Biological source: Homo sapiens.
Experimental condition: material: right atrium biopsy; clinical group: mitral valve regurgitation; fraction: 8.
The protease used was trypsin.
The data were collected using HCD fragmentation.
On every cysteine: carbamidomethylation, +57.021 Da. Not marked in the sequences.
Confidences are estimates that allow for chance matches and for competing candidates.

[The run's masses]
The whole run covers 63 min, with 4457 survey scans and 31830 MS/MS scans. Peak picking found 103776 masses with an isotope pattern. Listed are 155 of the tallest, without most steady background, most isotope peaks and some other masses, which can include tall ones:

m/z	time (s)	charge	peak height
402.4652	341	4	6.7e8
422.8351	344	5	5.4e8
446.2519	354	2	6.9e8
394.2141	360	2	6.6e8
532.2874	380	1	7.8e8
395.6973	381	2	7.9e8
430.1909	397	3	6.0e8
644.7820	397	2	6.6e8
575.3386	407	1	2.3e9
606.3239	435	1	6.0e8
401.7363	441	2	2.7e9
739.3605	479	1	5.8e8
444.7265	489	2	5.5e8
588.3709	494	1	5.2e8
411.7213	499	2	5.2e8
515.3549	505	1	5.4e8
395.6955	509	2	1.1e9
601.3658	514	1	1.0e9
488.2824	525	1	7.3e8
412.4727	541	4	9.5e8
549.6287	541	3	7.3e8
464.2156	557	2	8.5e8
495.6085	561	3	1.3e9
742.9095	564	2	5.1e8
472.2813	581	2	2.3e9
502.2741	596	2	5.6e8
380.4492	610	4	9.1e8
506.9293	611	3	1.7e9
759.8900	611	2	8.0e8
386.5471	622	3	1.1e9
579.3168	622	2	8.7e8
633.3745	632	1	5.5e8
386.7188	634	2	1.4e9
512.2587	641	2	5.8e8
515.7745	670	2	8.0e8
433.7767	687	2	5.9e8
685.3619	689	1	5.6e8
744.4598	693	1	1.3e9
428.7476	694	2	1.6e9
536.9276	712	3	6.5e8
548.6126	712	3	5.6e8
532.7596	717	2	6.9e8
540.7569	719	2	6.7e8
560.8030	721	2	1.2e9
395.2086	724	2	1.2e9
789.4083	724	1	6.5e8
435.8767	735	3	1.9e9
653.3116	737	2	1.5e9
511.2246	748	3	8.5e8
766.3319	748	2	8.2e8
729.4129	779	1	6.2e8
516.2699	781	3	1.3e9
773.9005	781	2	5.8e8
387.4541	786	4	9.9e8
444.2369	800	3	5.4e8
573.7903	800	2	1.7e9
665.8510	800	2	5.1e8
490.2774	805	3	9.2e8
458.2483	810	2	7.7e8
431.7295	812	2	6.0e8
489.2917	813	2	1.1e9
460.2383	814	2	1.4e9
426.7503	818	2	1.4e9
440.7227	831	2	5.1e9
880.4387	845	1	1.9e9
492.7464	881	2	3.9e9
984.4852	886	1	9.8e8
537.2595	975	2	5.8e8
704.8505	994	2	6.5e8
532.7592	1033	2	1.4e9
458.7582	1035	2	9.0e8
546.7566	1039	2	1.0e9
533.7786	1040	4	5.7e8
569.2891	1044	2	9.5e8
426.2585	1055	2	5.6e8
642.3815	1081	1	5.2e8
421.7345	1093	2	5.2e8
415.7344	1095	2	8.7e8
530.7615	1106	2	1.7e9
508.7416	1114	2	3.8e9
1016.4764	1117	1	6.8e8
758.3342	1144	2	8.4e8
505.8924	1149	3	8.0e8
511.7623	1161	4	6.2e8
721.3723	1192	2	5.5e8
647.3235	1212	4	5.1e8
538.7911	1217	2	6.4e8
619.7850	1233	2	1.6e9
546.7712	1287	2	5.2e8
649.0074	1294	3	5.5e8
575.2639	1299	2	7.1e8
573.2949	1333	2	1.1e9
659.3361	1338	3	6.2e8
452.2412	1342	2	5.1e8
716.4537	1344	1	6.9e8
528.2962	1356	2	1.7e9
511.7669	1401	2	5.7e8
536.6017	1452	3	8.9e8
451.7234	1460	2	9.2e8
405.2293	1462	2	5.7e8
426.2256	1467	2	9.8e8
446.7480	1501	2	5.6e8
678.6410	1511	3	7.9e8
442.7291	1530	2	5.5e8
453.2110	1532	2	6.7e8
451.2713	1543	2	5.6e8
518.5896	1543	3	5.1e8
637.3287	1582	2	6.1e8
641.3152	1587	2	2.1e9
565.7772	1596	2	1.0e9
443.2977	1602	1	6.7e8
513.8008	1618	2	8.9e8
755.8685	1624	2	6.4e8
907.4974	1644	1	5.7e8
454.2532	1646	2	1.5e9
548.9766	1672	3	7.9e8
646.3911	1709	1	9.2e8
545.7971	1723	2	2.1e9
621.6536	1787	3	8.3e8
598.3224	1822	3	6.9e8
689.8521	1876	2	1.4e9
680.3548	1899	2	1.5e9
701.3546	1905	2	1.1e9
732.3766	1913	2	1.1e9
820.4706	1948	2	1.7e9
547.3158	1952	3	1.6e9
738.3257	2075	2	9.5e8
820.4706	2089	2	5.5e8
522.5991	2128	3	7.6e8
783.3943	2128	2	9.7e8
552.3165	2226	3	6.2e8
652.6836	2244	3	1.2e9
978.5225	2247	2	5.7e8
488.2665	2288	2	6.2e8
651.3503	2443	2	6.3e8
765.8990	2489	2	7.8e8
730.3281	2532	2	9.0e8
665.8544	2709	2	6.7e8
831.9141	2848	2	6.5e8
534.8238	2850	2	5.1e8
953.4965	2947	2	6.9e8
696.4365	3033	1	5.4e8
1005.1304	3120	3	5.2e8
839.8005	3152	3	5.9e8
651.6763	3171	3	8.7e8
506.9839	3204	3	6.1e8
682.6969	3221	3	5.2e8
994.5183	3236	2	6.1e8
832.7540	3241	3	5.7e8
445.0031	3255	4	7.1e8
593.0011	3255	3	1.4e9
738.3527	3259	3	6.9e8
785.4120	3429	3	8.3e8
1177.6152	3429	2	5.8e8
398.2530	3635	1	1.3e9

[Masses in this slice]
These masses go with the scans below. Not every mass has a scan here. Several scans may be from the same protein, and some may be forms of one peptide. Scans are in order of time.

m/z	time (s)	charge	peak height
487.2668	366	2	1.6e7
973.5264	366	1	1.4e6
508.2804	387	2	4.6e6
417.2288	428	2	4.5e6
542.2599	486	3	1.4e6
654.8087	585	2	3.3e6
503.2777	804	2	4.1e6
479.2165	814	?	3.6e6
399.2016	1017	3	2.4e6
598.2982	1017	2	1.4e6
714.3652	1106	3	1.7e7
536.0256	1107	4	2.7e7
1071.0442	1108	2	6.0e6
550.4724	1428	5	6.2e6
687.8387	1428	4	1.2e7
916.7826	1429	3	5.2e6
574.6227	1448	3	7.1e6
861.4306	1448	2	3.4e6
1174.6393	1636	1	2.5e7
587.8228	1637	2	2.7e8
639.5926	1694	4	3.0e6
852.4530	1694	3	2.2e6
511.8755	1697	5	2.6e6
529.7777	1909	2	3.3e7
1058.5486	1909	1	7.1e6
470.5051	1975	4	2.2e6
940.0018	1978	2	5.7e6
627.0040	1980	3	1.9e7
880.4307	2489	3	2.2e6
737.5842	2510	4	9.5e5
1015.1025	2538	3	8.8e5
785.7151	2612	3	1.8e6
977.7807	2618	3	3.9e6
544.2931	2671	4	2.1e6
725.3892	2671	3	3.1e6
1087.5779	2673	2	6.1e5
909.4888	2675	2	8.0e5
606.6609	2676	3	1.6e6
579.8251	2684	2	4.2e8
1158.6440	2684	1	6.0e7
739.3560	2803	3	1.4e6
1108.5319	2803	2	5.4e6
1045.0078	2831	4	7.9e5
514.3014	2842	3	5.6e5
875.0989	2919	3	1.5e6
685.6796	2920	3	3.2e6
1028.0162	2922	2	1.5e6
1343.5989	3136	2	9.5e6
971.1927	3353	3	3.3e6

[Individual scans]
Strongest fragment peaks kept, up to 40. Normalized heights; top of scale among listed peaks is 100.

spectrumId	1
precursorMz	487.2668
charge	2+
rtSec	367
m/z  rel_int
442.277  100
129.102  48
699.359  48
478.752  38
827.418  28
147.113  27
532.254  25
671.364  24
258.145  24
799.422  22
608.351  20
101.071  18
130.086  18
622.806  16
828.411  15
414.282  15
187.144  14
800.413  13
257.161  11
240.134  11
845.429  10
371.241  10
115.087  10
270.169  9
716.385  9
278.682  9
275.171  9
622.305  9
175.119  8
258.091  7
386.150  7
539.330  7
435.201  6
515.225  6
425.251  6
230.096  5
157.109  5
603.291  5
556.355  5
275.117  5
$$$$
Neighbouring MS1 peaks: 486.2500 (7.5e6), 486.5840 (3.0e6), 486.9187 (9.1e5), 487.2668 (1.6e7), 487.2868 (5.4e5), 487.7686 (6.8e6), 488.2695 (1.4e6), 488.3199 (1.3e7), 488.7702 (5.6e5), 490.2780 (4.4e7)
Assignment: RTIAPCQK
Assignment confidence: 99%
Fragment ions: imm. Q 101.071 | y1-18 129.102 | y1-17 130.086 | y1 147.113 | internal PC-28 230.096 | y2-18 257.161 | internal PC 258.091 | y2-17 258.145 | b5^2+ 270.169 | y2 275.171 | b3 371.241 | internal PCQ 386.150 | a4 414.282 | b4-17 425.251 | y3 435.201 | b4 442.277 | parent-17^2+ 478.752 | y4-17 515.225 | y4 532.254 | b5 539.330 | y5 603.291 | a6 671.364 | b6 699.359 | a7 799.422 | b7 827.418

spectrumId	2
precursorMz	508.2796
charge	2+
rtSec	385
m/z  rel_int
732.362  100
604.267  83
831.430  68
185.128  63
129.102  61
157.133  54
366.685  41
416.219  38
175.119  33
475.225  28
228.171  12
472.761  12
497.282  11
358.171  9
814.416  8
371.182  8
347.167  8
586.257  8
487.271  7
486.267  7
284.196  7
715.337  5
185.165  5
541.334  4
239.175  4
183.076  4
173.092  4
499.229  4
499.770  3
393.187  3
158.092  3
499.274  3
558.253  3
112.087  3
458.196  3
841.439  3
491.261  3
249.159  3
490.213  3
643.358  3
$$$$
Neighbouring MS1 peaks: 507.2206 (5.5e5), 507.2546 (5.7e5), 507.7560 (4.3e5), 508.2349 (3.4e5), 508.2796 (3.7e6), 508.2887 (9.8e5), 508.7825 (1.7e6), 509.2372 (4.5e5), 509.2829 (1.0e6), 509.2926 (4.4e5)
Assignment: ALVKEQGDR
Assignment confidence: 99%
Fragment ions: imm. R-17 112.087 | a2 157.133 | y1-17 158.092 | y1 175.119 | b2 185.128 | internal VK 228.171 | b3 284.196 | y3 347.167 | y6-17^2+ 358.171 | y6^2+ 366.685 | y7^2+ 416.219 | y4-17 458.196 | y8^2+ 472.761 | y4 475.225 | parent-18^2+ 499.274 | parent-17^2+ 499.770 | b5 541.334 | y5-18 586.257 | y5 604.267 | y6-17 715.337 | y6 732.362 | y7 831.430 | b8 841.439

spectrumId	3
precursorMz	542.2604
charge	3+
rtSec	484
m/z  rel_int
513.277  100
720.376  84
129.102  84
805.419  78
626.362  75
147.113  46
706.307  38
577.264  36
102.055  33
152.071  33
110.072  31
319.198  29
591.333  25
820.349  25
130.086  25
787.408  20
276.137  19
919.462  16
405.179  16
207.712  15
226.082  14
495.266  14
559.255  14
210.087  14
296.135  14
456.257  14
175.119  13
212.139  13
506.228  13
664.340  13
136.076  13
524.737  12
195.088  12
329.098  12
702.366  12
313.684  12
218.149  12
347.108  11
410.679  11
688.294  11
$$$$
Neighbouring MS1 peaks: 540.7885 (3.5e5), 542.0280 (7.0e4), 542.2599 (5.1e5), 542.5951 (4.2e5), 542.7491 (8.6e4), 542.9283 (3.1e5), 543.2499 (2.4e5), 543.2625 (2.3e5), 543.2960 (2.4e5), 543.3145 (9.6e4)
Assignment: none found

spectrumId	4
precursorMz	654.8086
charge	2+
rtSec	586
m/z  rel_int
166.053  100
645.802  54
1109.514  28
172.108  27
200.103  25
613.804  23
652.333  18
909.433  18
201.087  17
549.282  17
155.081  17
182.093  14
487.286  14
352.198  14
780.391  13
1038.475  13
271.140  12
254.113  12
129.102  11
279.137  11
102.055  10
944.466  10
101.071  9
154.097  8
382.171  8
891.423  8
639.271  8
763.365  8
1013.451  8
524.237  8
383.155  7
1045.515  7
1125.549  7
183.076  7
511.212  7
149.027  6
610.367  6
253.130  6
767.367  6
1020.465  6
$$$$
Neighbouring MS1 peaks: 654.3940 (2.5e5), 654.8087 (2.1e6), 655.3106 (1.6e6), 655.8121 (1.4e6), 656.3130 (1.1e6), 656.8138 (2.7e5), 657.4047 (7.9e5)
Assignment: QAAEEQKTSGIM[Oxidation]
Assignment confidence: 99%
Fragment ions: a1 101.071 | imm. E 102.055 | y1 166.053 | a2 172.108 | b2-18 182.093 | b2-17 183.076 | b2 200.103 | internal AE 201.087 | b3-18 253.130 | b3-17 254.113 | b3 271.140 | y2 279.137 | b4-18 382.171 | b4-17 383.155 | b5-18 511.212 | y5 524.237 | b6-18 639.271 | parent-18^2+ 645.802 | y6 652.333 | y7-17 763.365 | b7-18 767.367 | y7 780.391 | y8-18 891.423 | y8 909.433 | b10-17 1013.451 | y9-18 1020.465 | y9 1038.475 | y10-64 1045.515 | y10 1109.514 | b11-18 1125.549

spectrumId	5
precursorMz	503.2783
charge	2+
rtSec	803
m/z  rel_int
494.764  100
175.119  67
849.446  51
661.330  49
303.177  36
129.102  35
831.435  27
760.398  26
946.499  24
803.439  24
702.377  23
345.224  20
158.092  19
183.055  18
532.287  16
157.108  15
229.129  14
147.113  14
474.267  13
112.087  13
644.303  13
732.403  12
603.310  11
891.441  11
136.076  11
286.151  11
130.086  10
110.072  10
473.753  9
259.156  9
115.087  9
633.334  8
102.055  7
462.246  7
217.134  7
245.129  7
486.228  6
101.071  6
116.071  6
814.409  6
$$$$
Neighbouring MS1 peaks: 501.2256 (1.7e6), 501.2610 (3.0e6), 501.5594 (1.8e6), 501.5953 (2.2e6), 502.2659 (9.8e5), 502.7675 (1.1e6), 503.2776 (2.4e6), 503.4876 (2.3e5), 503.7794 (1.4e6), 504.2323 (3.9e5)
Assignment: RFVEQ[Deamidated]VAR
Assignment confidence: 99%
Fragment ions: imm. E 102.055 | imm. R-17 112.087 | y1-18 157.108 | y1-17 158.092 | y1 175.119 | y2-17 229.129 | y3 345.224 | y4 474.267 | parent-17^2+ 494.764 | b4 532.287 | y5 603.310 | a5 633.334 | b5-17 644.303 | b5 661.330 | y6 702.377 | a6 732.403 | b6 760.398 | a7 803.439 | b7-17 814.409 | b7 831.435 | y7 849.446

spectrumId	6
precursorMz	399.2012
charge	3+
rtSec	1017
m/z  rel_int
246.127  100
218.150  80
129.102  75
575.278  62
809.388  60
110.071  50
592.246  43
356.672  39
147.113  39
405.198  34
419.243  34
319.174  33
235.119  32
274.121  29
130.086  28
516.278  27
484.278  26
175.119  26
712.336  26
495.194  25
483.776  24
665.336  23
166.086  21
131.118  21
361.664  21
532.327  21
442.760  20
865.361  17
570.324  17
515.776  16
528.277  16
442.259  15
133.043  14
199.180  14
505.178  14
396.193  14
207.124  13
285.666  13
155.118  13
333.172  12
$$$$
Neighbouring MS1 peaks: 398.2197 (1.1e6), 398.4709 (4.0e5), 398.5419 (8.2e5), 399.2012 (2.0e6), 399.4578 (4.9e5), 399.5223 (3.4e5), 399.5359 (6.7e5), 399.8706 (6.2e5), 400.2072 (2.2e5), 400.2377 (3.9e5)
Assignment: ICLPHGAGGDAK
Assignment confidence: 99%
Fragment ions: imm. H 110.071 | y1-18 129.102 | y1-17 130.086 | imm. C(cam) 133.043 | y1 147.113 | internal PH-28 207.124 | y2 218.150 | internal PH 235.119 | a2 246.127 | b2 274.121 | y8^2+ 356.672 | y9-18^2+ 396.193 | y9^2+ 405.198 | y7 575.278 | y8 712.336 | y9 809.388

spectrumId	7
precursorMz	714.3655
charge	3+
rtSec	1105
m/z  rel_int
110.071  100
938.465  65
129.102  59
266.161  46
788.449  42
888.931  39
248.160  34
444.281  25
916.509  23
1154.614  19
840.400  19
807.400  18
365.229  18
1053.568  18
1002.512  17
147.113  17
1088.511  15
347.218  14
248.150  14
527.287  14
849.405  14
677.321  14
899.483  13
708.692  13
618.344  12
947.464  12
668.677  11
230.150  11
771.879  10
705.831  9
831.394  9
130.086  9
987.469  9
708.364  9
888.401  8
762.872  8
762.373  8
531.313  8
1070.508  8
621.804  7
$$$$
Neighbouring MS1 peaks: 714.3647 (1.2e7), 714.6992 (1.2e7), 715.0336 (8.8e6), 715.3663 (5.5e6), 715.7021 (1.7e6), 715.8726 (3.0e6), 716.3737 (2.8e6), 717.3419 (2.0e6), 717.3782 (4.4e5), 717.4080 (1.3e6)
Assignment: HKVYACEVTHQGLSSPVTK
Assignment confidence: 99%
Fragment ions: imm. H 110.071 | y1-18 129.102 | y1-17 130.086 | y1 147.113 | y2-18 230.150 | b2-18 248.150 | y2 248.160 | b2 266.161 | b3-18 347.218 | b3 365.229 | y4 444.281 | y10^2+ 527.287 | y5 531.313 | y6 618.344 | y18^3+ 668.677 | b11^2+ 677.321 | b12^2+ 705.831 | parent-18^3+ 708.364 | parent-17^3+ 708.692 | b13^2+ 762.373 | y14-18^2+ 762.872 | y14^2+ 771.879 | y8 788.449 | y15^2+ 807.400 | b15-18^2+ 840.400 | b15^2+ 849.405 | b7 888.401 | y16^2+ 888.931 | y9-17 899.483 | y9 916.509 | y17^2+ 938.465 | b17^2+ 947.464 | b8 987.469 | y18^2+ 1002.512 | y10 1053.568 | b9-18 1070.508 | b9 1088.511 | y11 1154.614

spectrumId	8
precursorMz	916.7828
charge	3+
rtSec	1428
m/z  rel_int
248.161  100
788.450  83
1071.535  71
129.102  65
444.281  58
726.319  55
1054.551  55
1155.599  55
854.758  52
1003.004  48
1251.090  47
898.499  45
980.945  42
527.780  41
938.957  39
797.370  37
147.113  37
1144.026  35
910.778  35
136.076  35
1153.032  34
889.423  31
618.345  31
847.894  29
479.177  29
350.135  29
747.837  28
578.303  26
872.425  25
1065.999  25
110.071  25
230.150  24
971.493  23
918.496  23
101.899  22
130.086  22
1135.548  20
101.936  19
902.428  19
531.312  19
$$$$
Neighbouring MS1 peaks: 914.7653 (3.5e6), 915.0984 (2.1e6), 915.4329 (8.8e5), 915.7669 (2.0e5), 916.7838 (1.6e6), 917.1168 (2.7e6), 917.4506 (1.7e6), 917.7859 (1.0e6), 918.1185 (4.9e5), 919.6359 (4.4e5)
Against scan 7, the neutral mass is about 607.25 Da heavier. Shared peaks include scan 7's y1, y2, y4, y5, y6 and y8. Moved by the same mass, divided by the ion's charge: scan 7's b11^2+ to 980.945 (b16^2+ here), b13^2+ to 1065.999 (b18^2+ here), b15^2+ to 1153.032 (b20^2+ here), b17^2+ to 1251.090 (b22^2+ here).
Assignment: ADYEKHKVYACEVTHQ[Deamidated]GLSSPVTK
Assignment confidence: 90%
Fragment ions: imm. H 110.071 | y1-18 129.102 | y1-17 130.086 | imm. Y 136.076 | y1 147.113 | y2-18 230.150 | y2 248.161 | b3 350.135 | y4 444.281 | b4 479.177 | y10^2+ 527.780 | y5 531.312 | y11^2+ 578.303 | y6 618.345 | b6-18 726.319 | b12^2+ 747.837 | y8 788.450 | b13^2+ 797.370 | b14^2+ 847.894 | y22^3+ 854.758 | b7 872.425 | y16^2+ 889.423 | parent-18^3+ 910.778 | y17^2+ 938.957 | b8 971.493 | b16^2+ 980.945 | y18^2+ 1003.004 | y10 1054.551 | b18^2+ 1065.999 | y19^2+ 1071.535 | b20-18^2+ 1144.026 | b20^2+ 1153.032 | y11 1155.599 | b22^2+ 1251.090

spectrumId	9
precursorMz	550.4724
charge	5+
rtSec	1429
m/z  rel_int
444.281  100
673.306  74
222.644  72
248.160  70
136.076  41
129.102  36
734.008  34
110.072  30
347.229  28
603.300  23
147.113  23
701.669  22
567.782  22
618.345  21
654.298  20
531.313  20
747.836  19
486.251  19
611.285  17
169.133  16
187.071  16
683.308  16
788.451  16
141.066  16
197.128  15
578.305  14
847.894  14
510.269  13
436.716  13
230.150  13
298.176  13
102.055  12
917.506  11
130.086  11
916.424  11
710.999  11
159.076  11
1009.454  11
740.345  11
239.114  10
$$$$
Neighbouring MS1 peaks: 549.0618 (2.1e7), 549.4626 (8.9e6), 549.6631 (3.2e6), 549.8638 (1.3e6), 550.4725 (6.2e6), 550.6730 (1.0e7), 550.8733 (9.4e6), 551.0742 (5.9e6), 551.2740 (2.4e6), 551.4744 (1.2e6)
The same neutral mass as scan 8, in a different charge state and at about the same time. Shared peaks include scan 8's b14^2+, y1, y2, y4, y5, y6, y8 and y11^2+.
Assignment: ADYEKHKVYACEVTHQ[Deamidated]GLSSPVTK
Assignment confidence: 99%
Fragment ions: imm. E 102.055 | imm. H 110.072 | y1-18 129.102 | y1-17 130.086 | imm. Y 136.076 | y1 147.113 | a2 159.076 | internal PV-28 169.133 | b2 187.071 | internal PV 197.128 | y4^2+ 222.644 | y2-18 230.150 | internal TH 239.114 | y2 248.160 | internal PVT 298.176 | y3 347.229 | b7^2+ 436.716 | y4 444.281 | b8^2+ 486.251 | y5 531.313 | b9^2+ 567.782 | y11^2+ 578.305 | b10^2+ 603.300 | b15^3+ 611.285 | y6 618.345 | b16^3+ 654.298 | b17^3+ 673.306 | b18^3+ 710.999 | b12^2+ 747.836 | y8 788.451 | b14^2+ 847.894 | b15^2+ 916.424 | b17^2+ 1009.454

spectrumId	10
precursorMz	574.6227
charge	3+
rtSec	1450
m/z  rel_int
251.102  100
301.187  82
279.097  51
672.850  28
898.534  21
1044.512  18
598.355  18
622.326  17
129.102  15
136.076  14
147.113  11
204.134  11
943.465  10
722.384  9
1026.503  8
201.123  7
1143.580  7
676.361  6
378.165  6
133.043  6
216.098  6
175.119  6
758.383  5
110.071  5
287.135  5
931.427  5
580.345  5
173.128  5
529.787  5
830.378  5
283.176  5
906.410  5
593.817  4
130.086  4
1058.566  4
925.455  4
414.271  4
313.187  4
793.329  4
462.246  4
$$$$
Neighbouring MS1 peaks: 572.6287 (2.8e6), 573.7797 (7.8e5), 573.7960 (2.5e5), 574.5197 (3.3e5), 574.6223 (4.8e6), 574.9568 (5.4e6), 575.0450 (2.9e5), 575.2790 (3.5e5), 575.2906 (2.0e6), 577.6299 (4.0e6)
Assignment: DYVTGGACPSKATIPGK
Assignment confidence: 99%
Fragment ions: y1-18 129.102 | y1-17 130.086 | imm. C(cam) 133.043 | imm. Y 136.076 | y1 147.113 | internal VT-28 173.128 | internal VT 201.123 | y2 204.134 | internal TGG 216.098 | a2 251.102 | b2 279.097 | y3-18 283.176 | internal TGGA 287.135 | y3 301.187 | internal PSK 313.187 | b3 378.165 | y4 414.271 | y10^2+ 529.787 | y12^2+ 593.817 | internal PSKATI 598.355 | y13^2+ 622.326 | y14^2+ 672.850 | y15^2+ 722.384 | y9 898.534 | y10 1058.566

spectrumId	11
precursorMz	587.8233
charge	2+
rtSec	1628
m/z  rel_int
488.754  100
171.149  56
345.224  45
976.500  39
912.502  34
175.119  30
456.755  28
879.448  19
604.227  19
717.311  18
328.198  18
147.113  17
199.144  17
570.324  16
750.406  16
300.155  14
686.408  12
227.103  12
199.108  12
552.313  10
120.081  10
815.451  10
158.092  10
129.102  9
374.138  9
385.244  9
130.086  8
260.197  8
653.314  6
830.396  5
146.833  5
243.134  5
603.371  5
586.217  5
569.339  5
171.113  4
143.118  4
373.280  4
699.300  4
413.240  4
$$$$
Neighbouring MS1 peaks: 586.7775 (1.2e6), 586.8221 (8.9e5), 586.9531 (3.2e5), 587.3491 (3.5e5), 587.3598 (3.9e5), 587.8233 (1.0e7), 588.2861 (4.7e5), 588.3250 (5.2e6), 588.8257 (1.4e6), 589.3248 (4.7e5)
Assignment: VVPEM[Oxidation]TEILK
Assignment confidence: 99%
Fragment ions: y1-18 129.102 | y1-17 130.086 | y1 147.113 | a2 171.149 | internal PE-28 199.108 | b2 199.144 | internal PE 227.103 | internal EI 243.134 | y2 260.197 | y3 373.280 | internal PEM[Oxidation] 374.138 | y8-64^2+ 456.755 | y8^2+ 488.754 | y5 603.371 | internal PEM[Oxidation]TE 604.227 | y6-64 686.408 | internal PEM[Oxidation]TEI 717.311 | y6 750.406 | y7-64 815.451 | y7 879.448 | y8-64 912.502 | y8 976.500

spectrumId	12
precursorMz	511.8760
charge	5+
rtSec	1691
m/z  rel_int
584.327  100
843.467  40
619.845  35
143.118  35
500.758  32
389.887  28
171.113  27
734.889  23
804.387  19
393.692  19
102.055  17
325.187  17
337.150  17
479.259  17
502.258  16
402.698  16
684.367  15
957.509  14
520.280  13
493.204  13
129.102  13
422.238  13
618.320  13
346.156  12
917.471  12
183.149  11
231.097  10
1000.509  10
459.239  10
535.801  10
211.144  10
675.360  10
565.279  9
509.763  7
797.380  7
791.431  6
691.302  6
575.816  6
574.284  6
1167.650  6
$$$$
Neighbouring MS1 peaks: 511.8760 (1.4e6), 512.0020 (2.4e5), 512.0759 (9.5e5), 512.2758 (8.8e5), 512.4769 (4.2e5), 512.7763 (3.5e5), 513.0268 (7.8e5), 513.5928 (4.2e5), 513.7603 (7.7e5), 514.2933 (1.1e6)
Assignment: VAPEEHPTLLTEAPLNPKAN[Deamidated]REK
Assignment confidence: 85%
Fragment ions: imm. E 102.055 | y1-18 129.102 | a2 143.118 | b2 171.113 | internal PL-28 183.149 | internal PL 211.144 | internal TE 231.097 | internal PLN 325.187 | y10^3+ 389.887 | y7^2+ 422.238 | y8^2+ 479.259 | internal PEEH 493.204 | y9^2+ 535.801 | y10-17^2+ 575.816 | y10^2+ 584.327 | y5 618.320 | y11^2+ 619.845 | y12-18^2+ 675.360 | y12^2+ 684.367 | internal PEEHPT 691.302 | y13^2+ 734.889 | y14^2+ 791.431 | y7 843.467 | y8 957.509 | y10 1167.650

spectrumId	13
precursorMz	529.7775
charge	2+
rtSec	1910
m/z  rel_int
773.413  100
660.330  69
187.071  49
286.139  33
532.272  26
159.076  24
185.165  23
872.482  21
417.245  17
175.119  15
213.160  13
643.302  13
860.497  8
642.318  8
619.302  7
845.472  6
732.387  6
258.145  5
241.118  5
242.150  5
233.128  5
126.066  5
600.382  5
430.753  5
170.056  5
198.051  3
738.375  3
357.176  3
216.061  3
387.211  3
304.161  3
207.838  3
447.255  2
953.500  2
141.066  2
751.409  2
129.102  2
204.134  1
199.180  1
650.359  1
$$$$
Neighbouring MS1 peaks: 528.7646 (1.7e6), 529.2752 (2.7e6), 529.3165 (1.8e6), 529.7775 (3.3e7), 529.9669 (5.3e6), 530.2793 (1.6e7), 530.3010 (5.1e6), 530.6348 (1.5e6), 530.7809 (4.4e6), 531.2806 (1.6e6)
Assignment: DAVIQDLER
Assignment confidence: 99%
Fragment ions: a2 159.076 | y1 175.119 | internal VI-28 185.165 | b2 187.071 | internal VI 213.160 | internal IQ 242.150 | a3 258.145 | b3 286.139 | y2 304.161 | internal IQD 357.176 | y6^2+ 387.211 | y3 417.245 | y4 532.272 | y5-17 643.302 | y5 660.330 | y6 773.413 | y7 872.482

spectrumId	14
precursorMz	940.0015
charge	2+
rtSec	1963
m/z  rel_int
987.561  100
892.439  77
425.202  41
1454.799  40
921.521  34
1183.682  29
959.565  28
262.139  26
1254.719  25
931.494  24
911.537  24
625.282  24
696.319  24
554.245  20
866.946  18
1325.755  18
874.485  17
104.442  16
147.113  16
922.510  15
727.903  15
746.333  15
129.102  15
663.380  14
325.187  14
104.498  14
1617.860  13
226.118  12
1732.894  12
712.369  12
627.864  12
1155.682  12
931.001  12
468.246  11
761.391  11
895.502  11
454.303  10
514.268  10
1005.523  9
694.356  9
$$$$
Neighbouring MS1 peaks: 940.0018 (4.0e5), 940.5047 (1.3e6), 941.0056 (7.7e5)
Assignment: KFAREEIIPVAAEYDK
Assignment confidence: 99%
Fragment ions: y1-18 129.102 | y1 147.113 | y2 262.139 | y3 425.202 | internal PVAAE 468.246 | y4 554.245 | y5 625.282 | b11^2+ 627.864 | b12^2+ 663.380 | y6 696.319 | b13^2+ 727.903 | b6 761.391 | b15^2+ 866.946 | b7 874.485 | y8 892.439 | parent-18^2+ 931.001 | parent-17^2+ 931.494 | a8 959.565 | b8 987.561 | y9 1005.523 | a10 1155.682 | b10 1183.682 | b11 1254.719 | b12 1325.755 | b13 1454.799 | b14 1617.860 | b15 1732.894

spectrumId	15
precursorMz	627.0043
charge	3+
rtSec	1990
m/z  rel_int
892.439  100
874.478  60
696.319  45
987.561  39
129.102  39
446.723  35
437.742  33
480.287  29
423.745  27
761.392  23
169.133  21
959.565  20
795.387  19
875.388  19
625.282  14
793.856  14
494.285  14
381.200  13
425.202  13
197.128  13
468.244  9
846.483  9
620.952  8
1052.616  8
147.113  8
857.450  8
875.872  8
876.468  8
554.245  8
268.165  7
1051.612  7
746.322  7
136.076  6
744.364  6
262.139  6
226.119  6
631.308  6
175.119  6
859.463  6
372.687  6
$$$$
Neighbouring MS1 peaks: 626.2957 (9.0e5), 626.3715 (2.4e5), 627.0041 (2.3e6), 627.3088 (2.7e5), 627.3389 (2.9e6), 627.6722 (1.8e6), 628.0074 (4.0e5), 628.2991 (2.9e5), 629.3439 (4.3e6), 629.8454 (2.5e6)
Same neutral mass as scan 14, at another charge and at about the same time. The peaks in common include that scan's b8, y1, y2, y3, y4, y5, y6 and y8.
Assignment: KFAREEIIPVAAEYDK
Assignment confidence: 99%
Fragment ions: y1-18 129.102 | imm. Y 136.076 | y1 147.113 | internal PV-28 169.133 | internal PV 197.128 | y2 262.139 | internal PVA 268.165 | b6-17^2+ 372.687 | b6^2+ 381.200 | y3 425.202 | b7^2+ 437.742 | y8^2+ 446.723 | internal PVAAE 468.244 | b8^2+ 494.285 | y4 554.245 | y5 625.282 | internal PVAAEY 631.308 | y6 696.319 | b6-17 744.364 | b6 761.392 | y7 795.387 | a7 846.483 | b7-17 857.450 | b7 874.478 | y8 892.439 | a8 959.565 | b8 987.561

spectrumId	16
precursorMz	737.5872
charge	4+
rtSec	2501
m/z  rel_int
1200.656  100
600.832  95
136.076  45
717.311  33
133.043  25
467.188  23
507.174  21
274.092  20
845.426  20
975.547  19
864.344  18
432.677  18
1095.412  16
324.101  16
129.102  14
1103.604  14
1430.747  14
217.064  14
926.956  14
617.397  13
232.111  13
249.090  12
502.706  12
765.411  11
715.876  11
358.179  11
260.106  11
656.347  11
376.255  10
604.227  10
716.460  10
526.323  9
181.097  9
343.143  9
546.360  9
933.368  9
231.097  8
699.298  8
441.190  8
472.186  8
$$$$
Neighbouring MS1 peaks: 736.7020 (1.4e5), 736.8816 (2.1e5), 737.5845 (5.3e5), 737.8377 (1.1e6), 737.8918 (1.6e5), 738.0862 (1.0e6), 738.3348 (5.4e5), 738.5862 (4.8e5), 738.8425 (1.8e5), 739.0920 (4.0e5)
Assignment: M[Oxidation]TEEPLM[Oxidation]CAYCVTEPGAGSDVAGIKTK
Assignment confidence: 99%
Fragment ions: y1-18 129.102 | imm. C(cam) 133.043 | imm. Y 136.076 | internal TE 231.097 | internal CV-28 232.111 | b2 249.090 | internal CV 260.106 | internal YC 324.101 | internal PLM[Oxidation] 358.179 | y3 376.255 | b4 507.174 | y5 546.360 | y13^2+ 600.832 | b5 604.227 | y6 617.397 | y14-18^2+ 656.347 | b6-18 699.298 | y15^2+ 715.876 | y7 716.460 | b6 717.311 | y16^2+ 765.411 | y17^2+ 845.426 | b7 864.344 | y18^2+ 926.956 | y10 975.547 | b9 1095.412 | y12 1103.604 | y13 1200.656 | y15 1430.747

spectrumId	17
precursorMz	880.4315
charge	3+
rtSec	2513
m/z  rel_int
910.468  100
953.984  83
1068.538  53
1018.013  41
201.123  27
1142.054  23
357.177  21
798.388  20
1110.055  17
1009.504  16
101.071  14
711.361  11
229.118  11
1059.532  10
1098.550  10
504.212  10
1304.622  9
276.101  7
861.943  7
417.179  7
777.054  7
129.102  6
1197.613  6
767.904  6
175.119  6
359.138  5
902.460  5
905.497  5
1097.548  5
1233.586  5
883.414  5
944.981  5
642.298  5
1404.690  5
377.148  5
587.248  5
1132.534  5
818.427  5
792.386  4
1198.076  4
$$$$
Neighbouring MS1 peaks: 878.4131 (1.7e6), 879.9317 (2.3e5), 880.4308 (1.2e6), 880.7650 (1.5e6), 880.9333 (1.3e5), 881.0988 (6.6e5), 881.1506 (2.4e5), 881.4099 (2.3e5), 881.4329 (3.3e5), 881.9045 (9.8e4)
Assignment: DIQM[Oxidation]TQSPSTLSASVGDRVTITCR
Assignment confidence: 99%
Fragment ions: imm. Q 101.071 | y1 175.119 | a2 201.123 | b2 229.118 | internal QM[Oxidation] 276.101 | b3 357.177 | internal QM[Oxidation]T-18 359.138 | internal QM[Oxidation]T 377.148 | b4 504.212 | b5-18 587.248 | y13^2+ 711.361 | y14^2+ 767.904 | y15^2+ 818.427 | y16^2+ 861.943 | y7 905.497 | y17^2+ 910.468 | y18-18^2+ 944.981 | y18^2+ 953.984 | y19-17^2+ 1009.504 | y19^2+ 1018.013 | y9-18 1059.532 | y20^2+ 1068.538 | y21-64^2+ 1110.055 | y21^2+ 1142.054 | y13-17 1404.690

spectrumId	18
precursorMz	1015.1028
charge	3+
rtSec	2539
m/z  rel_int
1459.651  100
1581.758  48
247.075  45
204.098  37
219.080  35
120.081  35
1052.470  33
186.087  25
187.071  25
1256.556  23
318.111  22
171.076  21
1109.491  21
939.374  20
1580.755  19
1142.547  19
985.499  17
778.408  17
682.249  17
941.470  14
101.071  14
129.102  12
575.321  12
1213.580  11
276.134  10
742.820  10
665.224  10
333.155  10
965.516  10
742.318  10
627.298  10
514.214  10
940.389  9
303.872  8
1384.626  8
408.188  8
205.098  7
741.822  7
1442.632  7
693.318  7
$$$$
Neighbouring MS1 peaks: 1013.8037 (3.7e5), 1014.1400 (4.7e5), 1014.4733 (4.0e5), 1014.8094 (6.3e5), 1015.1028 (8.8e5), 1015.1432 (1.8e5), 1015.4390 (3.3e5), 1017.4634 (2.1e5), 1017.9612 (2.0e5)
Assignment: no peptide assigned

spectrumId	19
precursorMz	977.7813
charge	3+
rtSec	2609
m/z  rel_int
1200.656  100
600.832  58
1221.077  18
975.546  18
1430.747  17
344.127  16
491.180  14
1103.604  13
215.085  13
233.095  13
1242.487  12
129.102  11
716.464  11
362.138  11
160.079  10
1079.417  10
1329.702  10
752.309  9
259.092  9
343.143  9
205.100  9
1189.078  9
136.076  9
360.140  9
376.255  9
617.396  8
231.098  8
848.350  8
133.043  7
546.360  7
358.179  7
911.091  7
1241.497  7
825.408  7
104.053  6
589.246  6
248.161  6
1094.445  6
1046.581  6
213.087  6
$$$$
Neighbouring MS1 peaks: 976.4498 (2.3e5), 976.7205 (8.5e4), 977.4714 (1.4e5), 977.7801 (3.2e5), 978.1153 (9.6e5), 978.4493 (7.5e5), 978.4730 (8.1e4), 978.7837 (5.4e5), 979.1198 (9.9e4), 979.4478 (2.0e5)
Relative to scan 16, this peptide measures about 16.00 Da lighter. Shared peaks include scan 16's y5, y6, y7, y10, y12, y13, y13^2+ and y15. Shifted by that mass: scan 16's b2 to 233.095, b4 to 491.180, b7 to 848.350, b9 to 1079.417.
Assignment: MTEEPLM[Oxidation]CAYCVTEPGAGSDVAGIKTK
Assignment confidence: 99%
Fragment ions: imm. M 104.053 | y1-18 129.102 | imm. C(cam) 133.043 | imm. Y 136.076 | a2 205.100 | internal TE-18 213.087 | b2-18 215.085 | internal TE 231.098 | b2 233.095 | y2 248.161 | internal EE 259.092 | b3-18 344.127 | internal PLM[Oxidation] 358.179 | internal TEE 360.140 | b3 362.138 | y3 376.255 | b4 491.180 | y5 546.360 | internal PLM[Oxidation]CA 589.246 | y13^2+ 600.832 | y6 617.396 | y7 716.464 | internal PLM[Oxidation]CAY 752.309 | b7 848.350 | y10 975.546 | y11 1046.581 | b9 1079.417 | y12 1103.604 | y23-64^2+ 1189.078 | y13 1200.656 | y23^2+ 1221.077 | b10 1242.487 | y14 1329.702 | y15 1430.747

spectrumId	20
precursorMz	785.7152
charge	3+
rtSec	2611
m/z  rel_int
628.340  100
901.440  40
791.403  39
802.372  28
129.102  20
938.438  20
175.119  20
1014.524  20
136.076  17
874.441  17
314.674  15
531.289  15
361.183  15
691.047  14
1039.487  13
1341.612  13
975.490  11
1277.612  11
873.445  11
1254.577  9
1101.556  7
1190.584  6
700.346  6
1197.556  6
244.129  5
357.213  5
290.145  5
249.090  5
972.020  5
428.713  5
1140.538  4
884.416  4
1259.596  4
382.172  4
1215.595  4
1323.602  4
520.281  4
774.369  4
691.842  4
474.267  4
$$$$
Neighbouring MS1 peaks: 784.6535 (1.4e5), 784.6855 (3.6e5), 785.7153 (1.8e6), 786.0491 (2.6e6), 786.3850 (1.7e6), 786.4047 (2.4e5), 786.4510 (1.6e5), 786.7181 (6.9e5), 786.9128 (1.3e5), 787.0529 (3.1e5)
Assignment: KDLYAN[Ammonia-loss]NVLSGGTTM[Oxidation]YPGIADR
Assignment confidence: 35%
Other contenders: KDLYANN[Ammonia-loss]VLSGGTTM[Oxidation]YPGIADR - 35%
Localization is not certain.
Fragment ions for the leading candidate: imm. Y 136.076 | y1 175.119 | b2 244.129 | internal TM[Oxidation] 249.090 | y2 290.145 | y6^2+ 314.674 | b3 357.213 | y3 361.183 | internal AN[Ammonia-loss]NV 382.172 | y4 474.267 | b4 520.281 | y5 531.289 | y6 628.340 | b14-18^2+ 700.346 | y7 791.403 | b7 802.372 | a8 873.445 | y8-64 874.441 | b8-17 884.416 | b8 901.440 | y8 938.438 | y9-64 975.490 | b9 1014.524 | y9 1039.487 | b10 1101.556 | y10 1140.538 | y12-64 1190.584 | y11 1197.556 | b12 1215.595 | y12 1254.577 | y13-64 1277.612 | y13-18 1323.602 | y13 1341.612

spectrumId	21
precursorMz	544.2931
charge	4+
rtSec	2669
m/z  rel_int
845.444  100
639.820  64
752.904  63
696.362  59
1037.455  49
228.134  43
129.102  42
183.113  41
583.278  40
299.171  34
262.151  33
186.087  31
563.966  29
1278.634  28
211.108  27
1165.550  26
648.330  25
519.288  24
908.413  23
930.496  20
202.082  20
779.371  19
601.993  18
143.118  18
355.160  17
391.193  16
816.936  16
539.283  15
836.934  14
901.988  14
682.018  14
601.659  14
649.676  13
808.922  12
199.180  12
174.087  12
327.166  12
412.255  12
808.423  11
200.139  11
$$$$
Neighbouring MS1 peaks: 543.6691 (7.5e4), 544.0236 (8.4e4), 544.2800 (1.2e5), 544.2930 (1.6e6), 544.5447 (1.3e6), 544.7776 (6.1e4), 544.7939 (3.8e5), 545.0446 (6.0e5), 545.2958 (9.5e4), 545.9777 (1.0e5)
Assignment: LNSGLGQLILKEEMEKESR
Assignment confidence: 99%
Fragment ions: internal NS-28 174.087 | internal GQ 186.087 | a2 200.139 | internal NS 202.082 | b2-17 211.108 | b2 228.134 | y2 262.151 | internal LGQ 299.171 | b4-17 355.160 | y3 391.193 | internal LGQL 412.255 | y4 519.288 | y14^3+ 563.966 | y9^2+ 583.278 | y15^3+ 601.659 | y15^3+ M+1 601.993 | y10^2+ 639.820 | y5 648.330 | y17^3+ 649.676 | y11^2+ 696.362 | y12^2+ 752.904 | y6 779.371 | y13-17^2+ 808.423 | y13-17^2+ M+1 808.922 | y13^2+ 816.936 | y14-17^2+ 836.934 | y14^2+ 845.444 | y15^2+ 901.988 | y7 908.413 | y16^2+ 930.496 | y8 1037.455 | y9 1165.550 | y10 1278.634

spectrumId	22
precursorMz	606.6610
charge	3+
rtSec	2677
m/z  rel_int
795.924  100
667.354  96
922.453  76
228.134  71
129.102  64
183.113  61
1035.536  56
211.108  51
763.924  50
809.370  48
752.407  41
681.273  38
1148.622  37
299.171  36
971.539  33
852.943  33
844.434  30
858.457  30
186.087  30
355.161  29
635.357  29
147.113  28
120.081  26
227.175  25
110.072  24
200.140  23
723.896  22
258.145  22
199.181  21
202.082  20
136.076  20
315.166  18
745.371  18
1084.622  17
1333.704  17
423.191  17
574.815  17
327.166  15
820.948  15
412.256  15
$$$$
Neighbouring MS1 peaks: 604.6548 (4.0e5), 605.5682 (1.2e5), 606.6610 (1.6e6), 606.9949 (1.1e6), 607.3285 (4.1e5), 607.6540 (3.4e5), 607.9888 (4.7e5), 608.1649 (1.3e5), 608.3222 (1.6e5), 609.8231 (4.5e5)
Against scan 21, this peptide measures about 356.18 Da lighter. The peaks in common include that scan's b2. Moved by the same mass, divided by the ion's charge: that scan's y6 to 423.191 (y3 here), y8 to 681.273 (y5 here), y9 to 809.370 (y6 here), y10 to 922.453 (y7 here), y12^2+ to 574.815 (y9^2+ here).
Assignment: LNSGLGQLILKEEM[Oxidation]EK
Assignment confidence: 99%
Fragment ions: y1-18 129.102 | y1 147.113 | internal GQ 186.087 | internal LI-28 199.181 | a2 200.140 | internal NS 202.082 | b2-17 211.108 | internal LI 227.175 | b2 228.134 | y2-18 258.145 | internal LGQ 299.171 | b3 315.166 | b4-17 355.161 | internal LGQL 412.256 | y3 423.191 | y9^2+ 574.815 | y11-64^2+ 635.357 | y11^2+ 667.354 | y5 681.273 | y12^2+ 723.896 | y6-64 745.371 | y13^2+ 752.407 | y14-64^2+ 763.924 | y14^2+ 795.924 | y6 809.370 | y15-64^2+ 820.948 | y15-17^2+ 844.434 | y15^2+ 852.943 | y7-64 858.457 | y7 922.453 | y8-64 971.539 | y8 1035.536 | y9-64 1084.622 | y9 1148.622 | y11 1333.704

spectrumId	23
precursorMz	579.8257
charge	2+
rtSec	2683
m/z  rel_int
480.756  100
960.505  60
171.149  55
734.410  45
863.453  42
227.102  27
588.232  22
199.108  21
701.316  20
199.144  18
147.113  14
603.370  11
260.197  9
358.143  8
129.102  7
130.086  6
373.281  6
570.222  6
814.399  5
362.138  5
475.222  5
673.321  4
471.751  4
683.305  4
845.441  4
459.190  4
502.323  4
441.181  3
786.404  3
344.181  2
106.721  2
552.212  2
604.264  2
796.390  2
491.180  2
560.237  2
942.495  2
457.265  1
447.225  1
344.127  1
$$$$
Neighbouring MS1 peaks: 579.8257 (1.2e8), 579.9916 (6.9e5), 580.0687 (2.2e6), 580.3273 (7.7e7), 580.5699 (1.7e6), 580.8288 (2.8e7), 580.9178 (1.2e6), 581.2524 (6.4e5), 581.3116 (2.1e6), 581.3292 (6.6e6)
Compared with scan 11, the neutral mass is about 16.00 Da lighter. The peaks in common include that scan's b2, y1, y2, y3 and y5. Moved by the same mass, divided by the ion's charge: scan 11's y6 to 734.410, y7 to 863.453, y8 to 960.505, y8^2+ to 480.756.
Assignment: VVPEMTEILK
Assignment confidence: 99%
Fragment ions: y1-18 129.102 | y1-17 130.086 | y1 147.113 | a2 171.149 | internal PE-28 199.108 | b2 199.144 | internal PE 227.102 | y2 260.197 | internal EMT-18 344.127 | internal TEI 344.181 | internal PEM 358.143 | internal EMT 362.138 | y3 373.281 | internal TEIL 457.265 | internal PEMT 459.190 | y8-18^2+ 471.751 | internal MTEI 475.222 | y8^2+ 480.756 | internal EMTE 491.180 | y4 502.323 | internal PEMTE 588.232 | y5 603.370 | internal PEMTEI 701.316 | y6 734.410 | y7-18 845.441 | y7 863.453 | y8-18 942.495 | y8 960.505

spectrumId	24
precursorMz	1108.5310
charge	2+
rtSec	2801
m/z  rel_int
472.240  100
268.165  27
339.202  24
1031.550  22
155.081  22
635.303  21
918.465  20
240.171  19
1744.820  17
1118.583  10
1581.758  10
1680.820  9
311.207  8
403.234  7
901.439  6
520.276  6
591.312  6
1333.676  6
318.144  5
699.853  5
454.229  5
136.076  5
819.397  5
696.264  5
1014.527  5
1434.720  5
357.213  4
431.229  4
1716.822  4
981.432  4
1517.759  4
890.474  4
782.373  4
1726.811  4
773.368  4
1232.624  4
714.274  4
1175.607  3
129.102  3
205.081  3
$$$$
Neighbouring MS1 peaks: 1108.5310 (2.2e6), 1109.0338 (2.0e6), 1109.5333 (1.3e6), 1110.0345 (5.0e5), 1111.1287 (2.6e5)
Assignment: KDLYANNVLSGGTTM[Oxidation]YPGIAD
Assignment confidence: 99%
Fragment ions: imm. Y 136.076 | internal PG 155.081 | y2 205.081 | internal PGI 268.165 | internal YPG 318.144 | b3-18 339.202 | b3 357.213 | internal YPGI 431.229 | y5-18 454.229 | y5 472.240 | b4 520.276 | b5 591.312 | y6 635.303 | b15-18^2+ 782.373 | b7 819.397 | a8 890.474 | b8-17 901.439 | b8 918.465 | b9-17 1014.527 | b9 1031.550 | b10 1118.583 | b11 1175.607 | b12 1232.624 | b13 1333.676 | b14 1434.720 | b15-64 1517.759 | b15 1581.758 | b16-64 1680.820 | a16 1716.822 | b16-18 1726.811 | b16 1744.820

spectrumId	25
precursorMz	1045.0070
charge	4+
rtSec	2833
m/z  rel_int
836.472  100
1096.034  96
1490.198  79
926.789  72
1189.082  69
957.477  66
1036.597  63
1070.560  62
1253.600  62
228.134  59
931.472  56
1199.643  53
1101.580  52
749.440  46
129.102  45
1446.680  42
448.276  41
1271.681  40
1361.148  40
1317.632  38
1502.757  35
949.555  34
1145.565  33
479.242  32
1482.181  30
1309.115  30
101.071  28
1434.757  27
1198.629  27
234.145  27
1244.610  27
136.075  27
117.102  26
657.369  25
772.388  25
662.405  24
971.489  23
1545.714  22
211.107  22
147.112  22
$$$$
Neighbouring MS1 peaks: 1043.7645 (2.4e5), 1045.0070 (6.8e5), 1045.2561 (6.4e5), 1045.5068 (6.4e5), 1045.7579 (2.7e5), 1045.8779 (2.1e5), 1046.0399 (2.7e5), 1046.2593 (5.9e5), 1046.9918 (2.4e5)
Assignment: VQW[Oxidation]KVDNALQSGNSQESVTEQDSKDSTYSLSSTLTLSK
Assignment confidence: 70%
Fragment ions: imm. Q 101.071 | y1-18 129.102 | imm. Y 136.075 | y1 147.112 | b2-17 211.107 | b2 228.134 | y2 234.145 | y4 448.276 | b8^2+ 479.242 | b5 657.369 | y6 662.405 | y7 749.440 | y8 836.472 | y9 949.555 | b8 957.477 | b9 1070.560 | y20^2+ 1096.034 | y21^2+ 1145.565 | y22^2+ 1189.082 | b10 1198.629 | y11 1199.643 | y23^2+ 1253.600 | y24-17^2+ 1309.115 | y24^2+ 1317.632 | y25^2+ 1361.148 | y27^2+ 1446.680 | y28^2+ 1490.198 | y14 1502.757 | y29-17^2+ 1545.714

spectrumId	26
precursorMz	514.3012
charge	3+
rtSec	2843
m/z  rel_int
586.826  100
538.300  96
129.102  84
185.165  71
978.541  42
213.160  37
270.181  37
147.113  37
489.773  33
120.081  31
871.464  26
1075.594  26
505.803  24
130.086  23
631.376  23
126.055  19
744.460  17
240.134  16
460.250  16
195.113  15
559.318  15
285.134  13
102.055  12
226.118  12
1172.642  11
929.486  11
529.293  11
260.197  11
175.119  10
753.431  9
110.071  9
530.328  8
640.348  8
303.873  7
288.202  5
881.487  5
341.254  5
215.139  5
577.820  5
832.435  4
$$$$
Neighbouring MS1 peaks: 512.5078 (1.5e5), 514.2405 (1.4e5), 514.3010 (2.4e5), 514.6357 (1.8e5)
Assignment: VLGVPPPQIFW[Dioxidation]KK
Assignment confidence: 85%
Fragment ions: imm. F 120.081 | y1-18 129.102 | y1-17 130.086 | y1 147.113 | a2 185.165 | internal PP 195.113 | b2 213.160 | internal PQ 226.118 | b3 270.181 | y7^2+ 489.773 | y8^2+ 538.300 | y9^2+ 586.826 | y4 640.348 | y5 753.431 | internal PQIFW[Dioxidation]K 832.435 | y6 881.487 | y7 978.541 | y8 1075.594 | y9 1172.642

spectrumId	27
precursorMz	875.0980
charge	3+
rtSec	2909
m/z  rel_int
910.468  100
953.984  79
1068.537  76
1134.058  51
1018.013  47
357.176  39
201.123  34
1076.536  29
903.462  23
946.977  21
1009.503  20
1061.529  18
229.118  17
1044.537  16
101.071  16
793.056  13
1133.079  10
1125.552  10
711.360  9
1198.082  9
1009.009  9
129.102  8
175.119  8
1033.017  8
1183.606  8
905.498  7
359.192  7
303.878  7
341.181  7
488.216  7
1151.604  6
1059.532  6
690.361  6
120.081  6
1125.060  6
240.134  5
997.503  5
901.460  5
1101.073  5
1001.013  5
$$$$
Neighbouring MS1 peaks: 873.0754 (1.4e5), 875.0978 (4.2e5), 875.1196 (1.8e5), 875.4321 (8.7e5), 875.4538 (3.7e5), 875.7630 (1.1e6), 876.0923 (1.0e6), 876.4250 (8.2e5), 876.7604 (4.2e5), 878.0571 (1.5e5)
Compared with scan 17, this peptide measures about 16.00 Da lighter. Recurring here: scan 17's b3, y1, y7, y13^2+, y17^2+, y18^2+, y19^2+ and y20^2+. Shifted by that mass, divided by the ion's charge: that scan's b4 to 488.216, y21^2+ to 1134.058.
Assignment: DIQMTQSPSTLSASVGDRVTITCR
Assignment confidence: 90%
Fragment ions: imm. Q 101.071 | y1 175.119 | a2 201.123 | b2 229.118 | b3 357.176 | internal LSAS 359.192 | b4 488.216 | y13^2+ 711.360 | y17-18^2+ 901.460 | y7 905.498 | y17^2+ 910.468 | y18^2+ 953.984 | y19-18^2+ 1009.009 | y19-17^2+ 1009.503 | y19^2+ 1018.013 | y9-18 1059.532 | y20^2+ 1068.537 | y21-18^2+ 1125.060 | y21-17^2+ 1125.552 | y21^2+ 1134.058 | y22^2+ 1198.082

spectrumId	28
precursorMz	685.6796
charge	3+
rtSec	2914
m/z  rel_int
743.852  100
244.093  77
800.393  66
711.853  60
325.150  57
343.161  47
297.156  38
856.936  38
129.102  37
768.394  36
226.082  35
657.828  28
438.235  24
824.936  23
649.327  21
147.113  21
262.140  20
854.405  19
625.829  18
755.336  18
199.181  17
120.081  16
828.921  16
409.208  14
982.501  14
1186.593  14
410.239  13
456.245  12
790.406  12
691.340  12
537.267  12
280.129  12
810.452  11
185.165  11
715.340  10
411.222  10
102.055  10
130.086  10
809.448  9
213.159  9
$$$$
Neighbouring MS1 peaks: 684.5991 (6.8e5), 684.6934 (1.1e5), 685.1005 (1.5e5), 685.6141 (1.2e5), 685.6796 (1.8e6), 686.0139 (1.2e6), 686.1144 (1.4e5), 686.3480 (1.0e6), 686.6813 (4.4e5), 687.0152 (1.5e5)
Assignment: ENVLIGDGAGFKVAM[Oxidation]GAFDK
Assignment confidence: 99%
Fragment ions: a1 102.055 | imm. F 120.081 | y1-18 129.102 | y1-17 130.086 | y1 147.113 | internal VL-28 185.165 | internal VL 213.159 | b2-18 226.082 | b2 244.093 | y2 262.140 | b3-18 325.150 | b3 343.161 | y3 409.208 | b4-18 438.235 | b4 456.245 | y5 537.267 | y13-64^2+ 625.829 | y13^2+ 657.828 | y7-64 691.340 | y15-64^2+ 711.853 | y14^2+ 715.340 | y15^2+ 743.852 | y7 755.336 | y16-64^2+ 768.394 | y8-64 790.406 | y16^2+ 800.393 | y17-64^2+ 824.936 | y8 854.405 | y17^2+ 856.936 | y9 982.501 | y11 1186.593

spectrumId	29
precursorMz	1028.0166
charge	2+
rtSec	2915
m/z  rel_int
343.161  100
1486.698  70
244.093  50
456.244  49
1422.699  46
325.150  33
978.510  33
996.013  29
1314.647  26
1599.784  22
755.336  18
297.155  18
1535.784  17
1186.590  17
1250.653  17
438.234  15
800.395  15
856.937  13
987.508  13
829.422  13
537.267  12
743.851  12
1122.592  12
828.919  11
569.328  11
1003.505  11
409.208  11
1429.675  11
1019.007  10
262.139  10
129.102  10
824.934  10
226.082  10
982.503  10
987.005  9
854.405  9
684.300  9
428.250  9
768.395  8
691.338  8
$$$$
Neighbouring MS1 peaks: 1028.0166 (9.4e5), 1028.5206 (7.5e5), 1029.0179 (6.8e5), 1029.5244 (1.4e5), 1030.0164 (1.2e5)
The same neutral mass as scan 28, in a different charge state and at about the same time. The peaks in common include scan 28's y5, y7, y8, y9, y11, y15^2+, y16^2+ and y17^2+.
Assignment: ENVLIGDGAGFKVAM[Oxidation]GAFDK
Assignment confidence: 99%
Fragment ions: y1-18 129.102 | b2-18 226.082 | b2 244.093 | y2 262.139 | b3-18 325.150 | b3 343.161 | y3 409.208 | a4 428.250 | b4-18 438.234 | b4 456.244 | y5 537.267 | b5 569.328 | y6 684.300 | y7-64 691.338 | y15^2+ 743.851 | y7 755.336 | y16-64^2+ 768.395 | y16^2+ 800.395 | y17-64^2+ 824.934 | y8 854.405 | y17^2+ 856.937 | y9 982.503 | parent-64^2+ 996.013 | parent-18^2+ 1019.007 | y11-64 1122.592 | y11 1186.590 | y13-64 1250.653 | y13 1314.647 | y15-64 1422.699 | y14 1429.675 | y15 1486.698 | y16-64 1535.784 | y16 1599.784

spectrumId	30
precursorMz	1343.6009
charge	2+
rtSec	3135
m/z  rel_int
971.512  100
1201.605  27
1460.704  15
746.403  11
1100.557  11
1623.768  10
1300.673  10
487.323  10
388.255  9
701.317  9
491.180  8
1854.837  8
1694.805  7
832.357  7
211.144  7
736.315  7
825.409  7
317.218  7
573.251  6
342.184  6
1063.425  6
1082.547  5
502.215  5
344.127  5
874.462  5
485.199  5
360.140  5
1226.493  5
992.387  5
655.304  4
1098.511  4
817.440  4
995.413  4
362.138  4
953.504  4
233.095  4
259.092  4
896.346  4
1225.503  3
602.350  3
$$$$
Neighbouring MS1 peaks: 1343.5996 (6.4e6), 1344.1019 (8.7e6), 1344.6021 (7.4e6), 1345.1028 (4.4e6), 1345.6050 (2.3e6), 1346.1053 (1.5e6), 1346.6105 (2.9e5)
Against scan 19, the neutral mass is about 245.13 Da lighter. Recurring here: that scan's b2, b3 and b4. Shifted by that mass, divided by the ion's charge: that scan's y23^2+ to 1098.511 (y21^2+ here).
Assignment: MTEEPLMCAYCVTEPGAGSDVAGIK
Assignment confidence: 99%
Fragment ions: internal PL 211.144 | b2 233.095 | internal EE 259.092 | y3 317.218 | internal PLM 342.184 | b3-18 344.127 | internal TEE 360.140 | b3 362.138 | y4 388.255 | internal PGAGSD 485.199 | y5 487.323 | b4 491.180 | internal PLMC 502.215 | internal PLMCA 573.251 | y6 602.350 | b6 701.317 | internal PLMCAY 736.315 | y8 746.403 | y9 817.440 | b7 832.357 | y10 874.462 | y11-18 953.504 | y11 971.512 | b8 992.387 | b9 1063.425 | y12-18 1082.547 | y21^2+ 1098.511 | y12 1100.557 | y13 1201.605 | b10 1226.493 | y14 1300.673 | y15 1460.704 | y16 1623.768 | y17 1694.805 | y18 1854.837

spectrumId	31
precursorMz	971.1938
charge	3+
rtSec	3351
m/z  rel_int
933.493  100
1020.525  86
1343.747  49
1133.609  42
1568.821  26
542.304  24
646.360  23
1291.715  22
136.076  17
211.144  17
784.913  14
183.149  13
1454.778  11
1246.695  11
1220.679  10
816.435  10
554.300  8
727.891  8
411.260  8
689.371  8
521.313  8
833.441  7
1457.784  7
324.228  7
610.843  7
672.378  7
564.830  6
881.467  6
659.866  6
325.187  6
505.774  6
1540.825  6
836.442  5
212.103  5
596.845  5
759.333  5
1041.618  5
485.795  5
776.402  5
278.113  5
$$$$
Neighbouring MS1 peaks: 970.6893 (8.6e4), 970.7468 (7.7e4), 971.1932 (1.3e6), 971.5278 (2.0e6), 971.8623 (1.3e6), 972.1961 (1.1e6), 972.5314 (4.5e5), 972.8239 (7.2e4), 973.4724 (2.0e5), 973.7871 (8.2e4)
Assignment: YSPNIR[Methyl]APPPIAYNPLLSPFFPQAAR
Assignment confidence: 80%
Fragment ions: imm. Y 136.076 | internal PI-28 183.149 | internal PI 211.144 | internal PN 212.103 | internal YN 278.113 | internal PLL 324.228 | internal PNI 325.187 | internal PLLS 411.260 | b9^2+ 505.774 | y5 542.304 | b10^2+ 554.300 | b11^2+ 610.843 | b12^2+ 646.360 | y12^2+ 672.378 | y6 689.371 | b13^2+ 727.891 | b14-17^2+ 776.402 | b14^2+ 784.913 | b7 816.435 | b15^2+ 833.441 | y7 836.442 | b16-17^2+ 881.467 | y8 933.493 | y9 1020.525 | y10 1133.609 | b11 1220.679 | y11 1246.695 | b12 1291.715 | y12 1343.747 | b13 1454.778 | y13 1457.784 | a14 1540.825 | b14 1568.821

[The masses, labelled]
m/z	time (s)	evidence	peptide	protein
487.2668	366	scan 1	RTIAPCQK	HSPA9
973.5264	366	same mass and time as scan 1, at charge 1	RTIAPCQK	HSPA9
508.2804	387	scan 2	ALVKEQGDR	CORO1B
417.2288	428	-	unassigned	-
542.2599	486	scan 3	unassigned	-
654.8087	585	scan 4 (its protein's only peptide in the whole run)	QAAEEQKTSGIM[Oxidation]	COX14 (rests on one peptide)
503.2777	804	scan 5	RFVEQ[Deamidated]VAR	COL6A2
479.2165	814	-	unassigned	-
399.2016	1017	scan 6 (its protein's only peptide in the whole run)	ICLPHGAGGDAK	PLXND1 (rests on one peptide)
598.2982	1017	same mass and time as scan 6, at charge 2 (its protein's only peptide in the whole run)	ICLPHGAGGDAK	PLXND1 (rests on one peptide)
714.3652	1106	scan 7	HKVYACEVTHQGLSSPVTK	Immunoglobulin kappa light chain (P0DOX7) (or a close relative)
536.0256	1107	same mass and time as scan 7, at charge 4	HKVYACEVTHQGLSSPVTK	Immunoglobulin kappa light chain (P0DOX7) (or a close relative)
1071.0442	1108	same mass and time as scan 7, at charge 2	HKVYACEVTHQGLSSPVTK	Immunoglobulin kappa light chain (P0DOX7) (or a close relative)
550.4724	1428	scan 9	ADYEKHKVYACEVTHQ[Deamidated]GLSSPVTK	Immunoglobulin kappa light chain (P0DOX7) (or a close relative)
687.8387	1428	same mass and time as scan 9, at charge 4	ADYEKHKVYACEVTHQ[Deamidated]GLSSPVTK	Immunoglobulin kappa light chain (P0DOX7) (or a close relative)
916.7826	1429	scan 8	ADYEKHKVYACEVTHQ[Deamidated]GLSSPVTK	Immunoglobulin kappa light chain (P0DOX7) (or a close relative)
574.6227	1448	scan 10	DYVTGGACPSKATIPGK	RDH13
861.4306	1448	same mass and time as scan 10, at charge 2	DYVTGGACPSKATIPGK	RDH13
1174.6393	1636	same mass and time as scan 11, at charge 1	VVPEM[Oxidation]TEILK	ETFA
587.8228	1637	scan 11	VVPEM[Oxidation]TEILK	ETFA
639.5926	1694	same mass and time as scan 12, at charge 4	VAPEEHPTLLTEAPLNPKAN[Deamidated]REK	ACTC1 (or a close relative)
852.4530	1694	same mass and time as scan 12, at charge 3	VAPEEHPTLLTEAPLNPKAN[Deamidated]REK	ACTC1 (or a close relative)
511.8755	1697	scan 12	VAPEEHPTLLTEAPLNPKAN[Deamidated]REK	ACTC1 (or a close relative)
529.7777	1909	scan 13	DAVIQDLER	PALLD
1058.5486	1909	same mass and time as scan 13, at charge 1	DAVIQDLER	PALLD
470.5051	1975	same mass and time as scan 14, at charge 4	KFAREEIIPVAAEYDK	ACADM
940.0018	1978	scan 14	KFAREEIIPVAAEYDK	ACADM
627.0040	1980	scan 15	KFAREEIIPVAAEYDK	ACADM
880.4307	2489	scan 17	DIQM[Oxidation]TQSPSTLSASVGDRVTITCR	Immunoglobulin kappa light chain (P0DOX7) (or a close relative)
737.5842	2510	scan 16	M[Oxidation]TEEPLM[Oxidation]CAYCVTEPGAGSDVAGIKTK	ACADM
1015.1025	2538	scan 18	unassigned	-
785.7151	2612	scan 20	KDLYAN[Ammonia-loss]NVLSGGTTM[Oxidation]YPGIADR (only a guess)	ACTC1 (or a close relative), if the peptide is right
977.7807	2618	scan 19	MTEEPLM[Oxidation]CAYCVTEPGAGSDVAGIKTK	ACADM
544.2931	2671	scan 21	LNSGLGQLILKEEMEKESR	ABLIM1
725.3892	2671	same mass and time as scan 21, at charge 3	LNSGLGQLILKEEMEKESR	ABLIM1
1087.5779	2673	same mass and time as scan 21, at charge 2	LNSGLGQLILKEEMEKESR	ABLIM1
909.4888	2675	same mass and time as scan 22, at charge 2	LNSGLGQLILKEEM[Oxidation]EK	ABLIM1
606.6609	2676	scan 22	LNSGLGQLILKEEM[Oxidation]EK	ABLIM1
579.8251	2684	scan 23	VVPEMTEILK	ETFA
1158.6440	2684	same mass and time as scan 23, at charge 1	VVPEMTEILK	ETFA
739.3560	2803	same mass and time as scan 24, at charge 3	KDLYANNVLSGGTTM[Oxidation]YPGIAD	ACTC1 (or a close relative)
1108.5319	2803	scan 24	KDLYANNVLSGGTTM[Oxidation]YPGIAD	ACTC1 (or a close relative)
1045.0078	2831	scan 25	VQW[Oxidation]KVDNALQSGNSQESVTEQDSKDSTYSLSSTLTLSK (uncertain)	Immunoglobulin kappa light chain (P0DOX7) (or a close relative), if the peptide is right
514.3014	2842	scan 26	VLGVPPPQIFW[Dioxidation]KK	PALLD
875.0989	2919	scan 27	DIQMTQSPSTLSASVGDRVTITCR	Immunoglobulin kappa light chain (P0DOX7) (or a close relative)
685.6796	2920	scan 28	ENVLIGDGAGFKVAM[Oxidation]GAFDK	ACADM
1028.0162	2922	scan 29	ENVLIGDGAGFKVAM[Oxidation]GAFDK	ACADM
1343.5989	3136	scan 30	MTEEPLMCAYCVTEPGAGSDVAGIK	ACADM
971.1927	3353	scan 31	YSPNIR[Methyl]APPPIAYNPLLSPFFPQAAR (uncertain)	SYNPO2L, if the peptide is right

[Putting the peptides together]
- Scans 7, 8, 9, 17 and 27: 3 peptides of Immunoglobulin kappa light chain (P0DOX7). These scans cover residues 1-24 and 184-207 of its 214 residues. Each could also come from a close relative. Scan 25 may belong here too.
- Scans 12 and 24: 2 peptides of Actin, alpha cardiac muscle 1 (ACTC1, P68032). These scans cover residues 98-120 and 293-313 of its 377 residues. Each could also come from a close relative. Scan 20 may belong here too.
- Scans 13 and 26: 2 peptides of Palladin (PALLD, Q8WX93). These scans cover residues 902-910 and 1257-1269 of its 1383 residues.
- Scans 14, 15, 16, 19, 28, 29 and 30: 4 peptides of Medium-chain specific acyl-CoA dehydrogenase, mitochondrial (ACADM, P11310). These scans cover residues 54-69, 149-175 and 260-279 of its 421 residues.
- Scans 21 and 22: 2 peptides of Actin-binding LIM protein 1 (ABLIM1, O14639). These scans cover residues 610-628 of its 778 residues.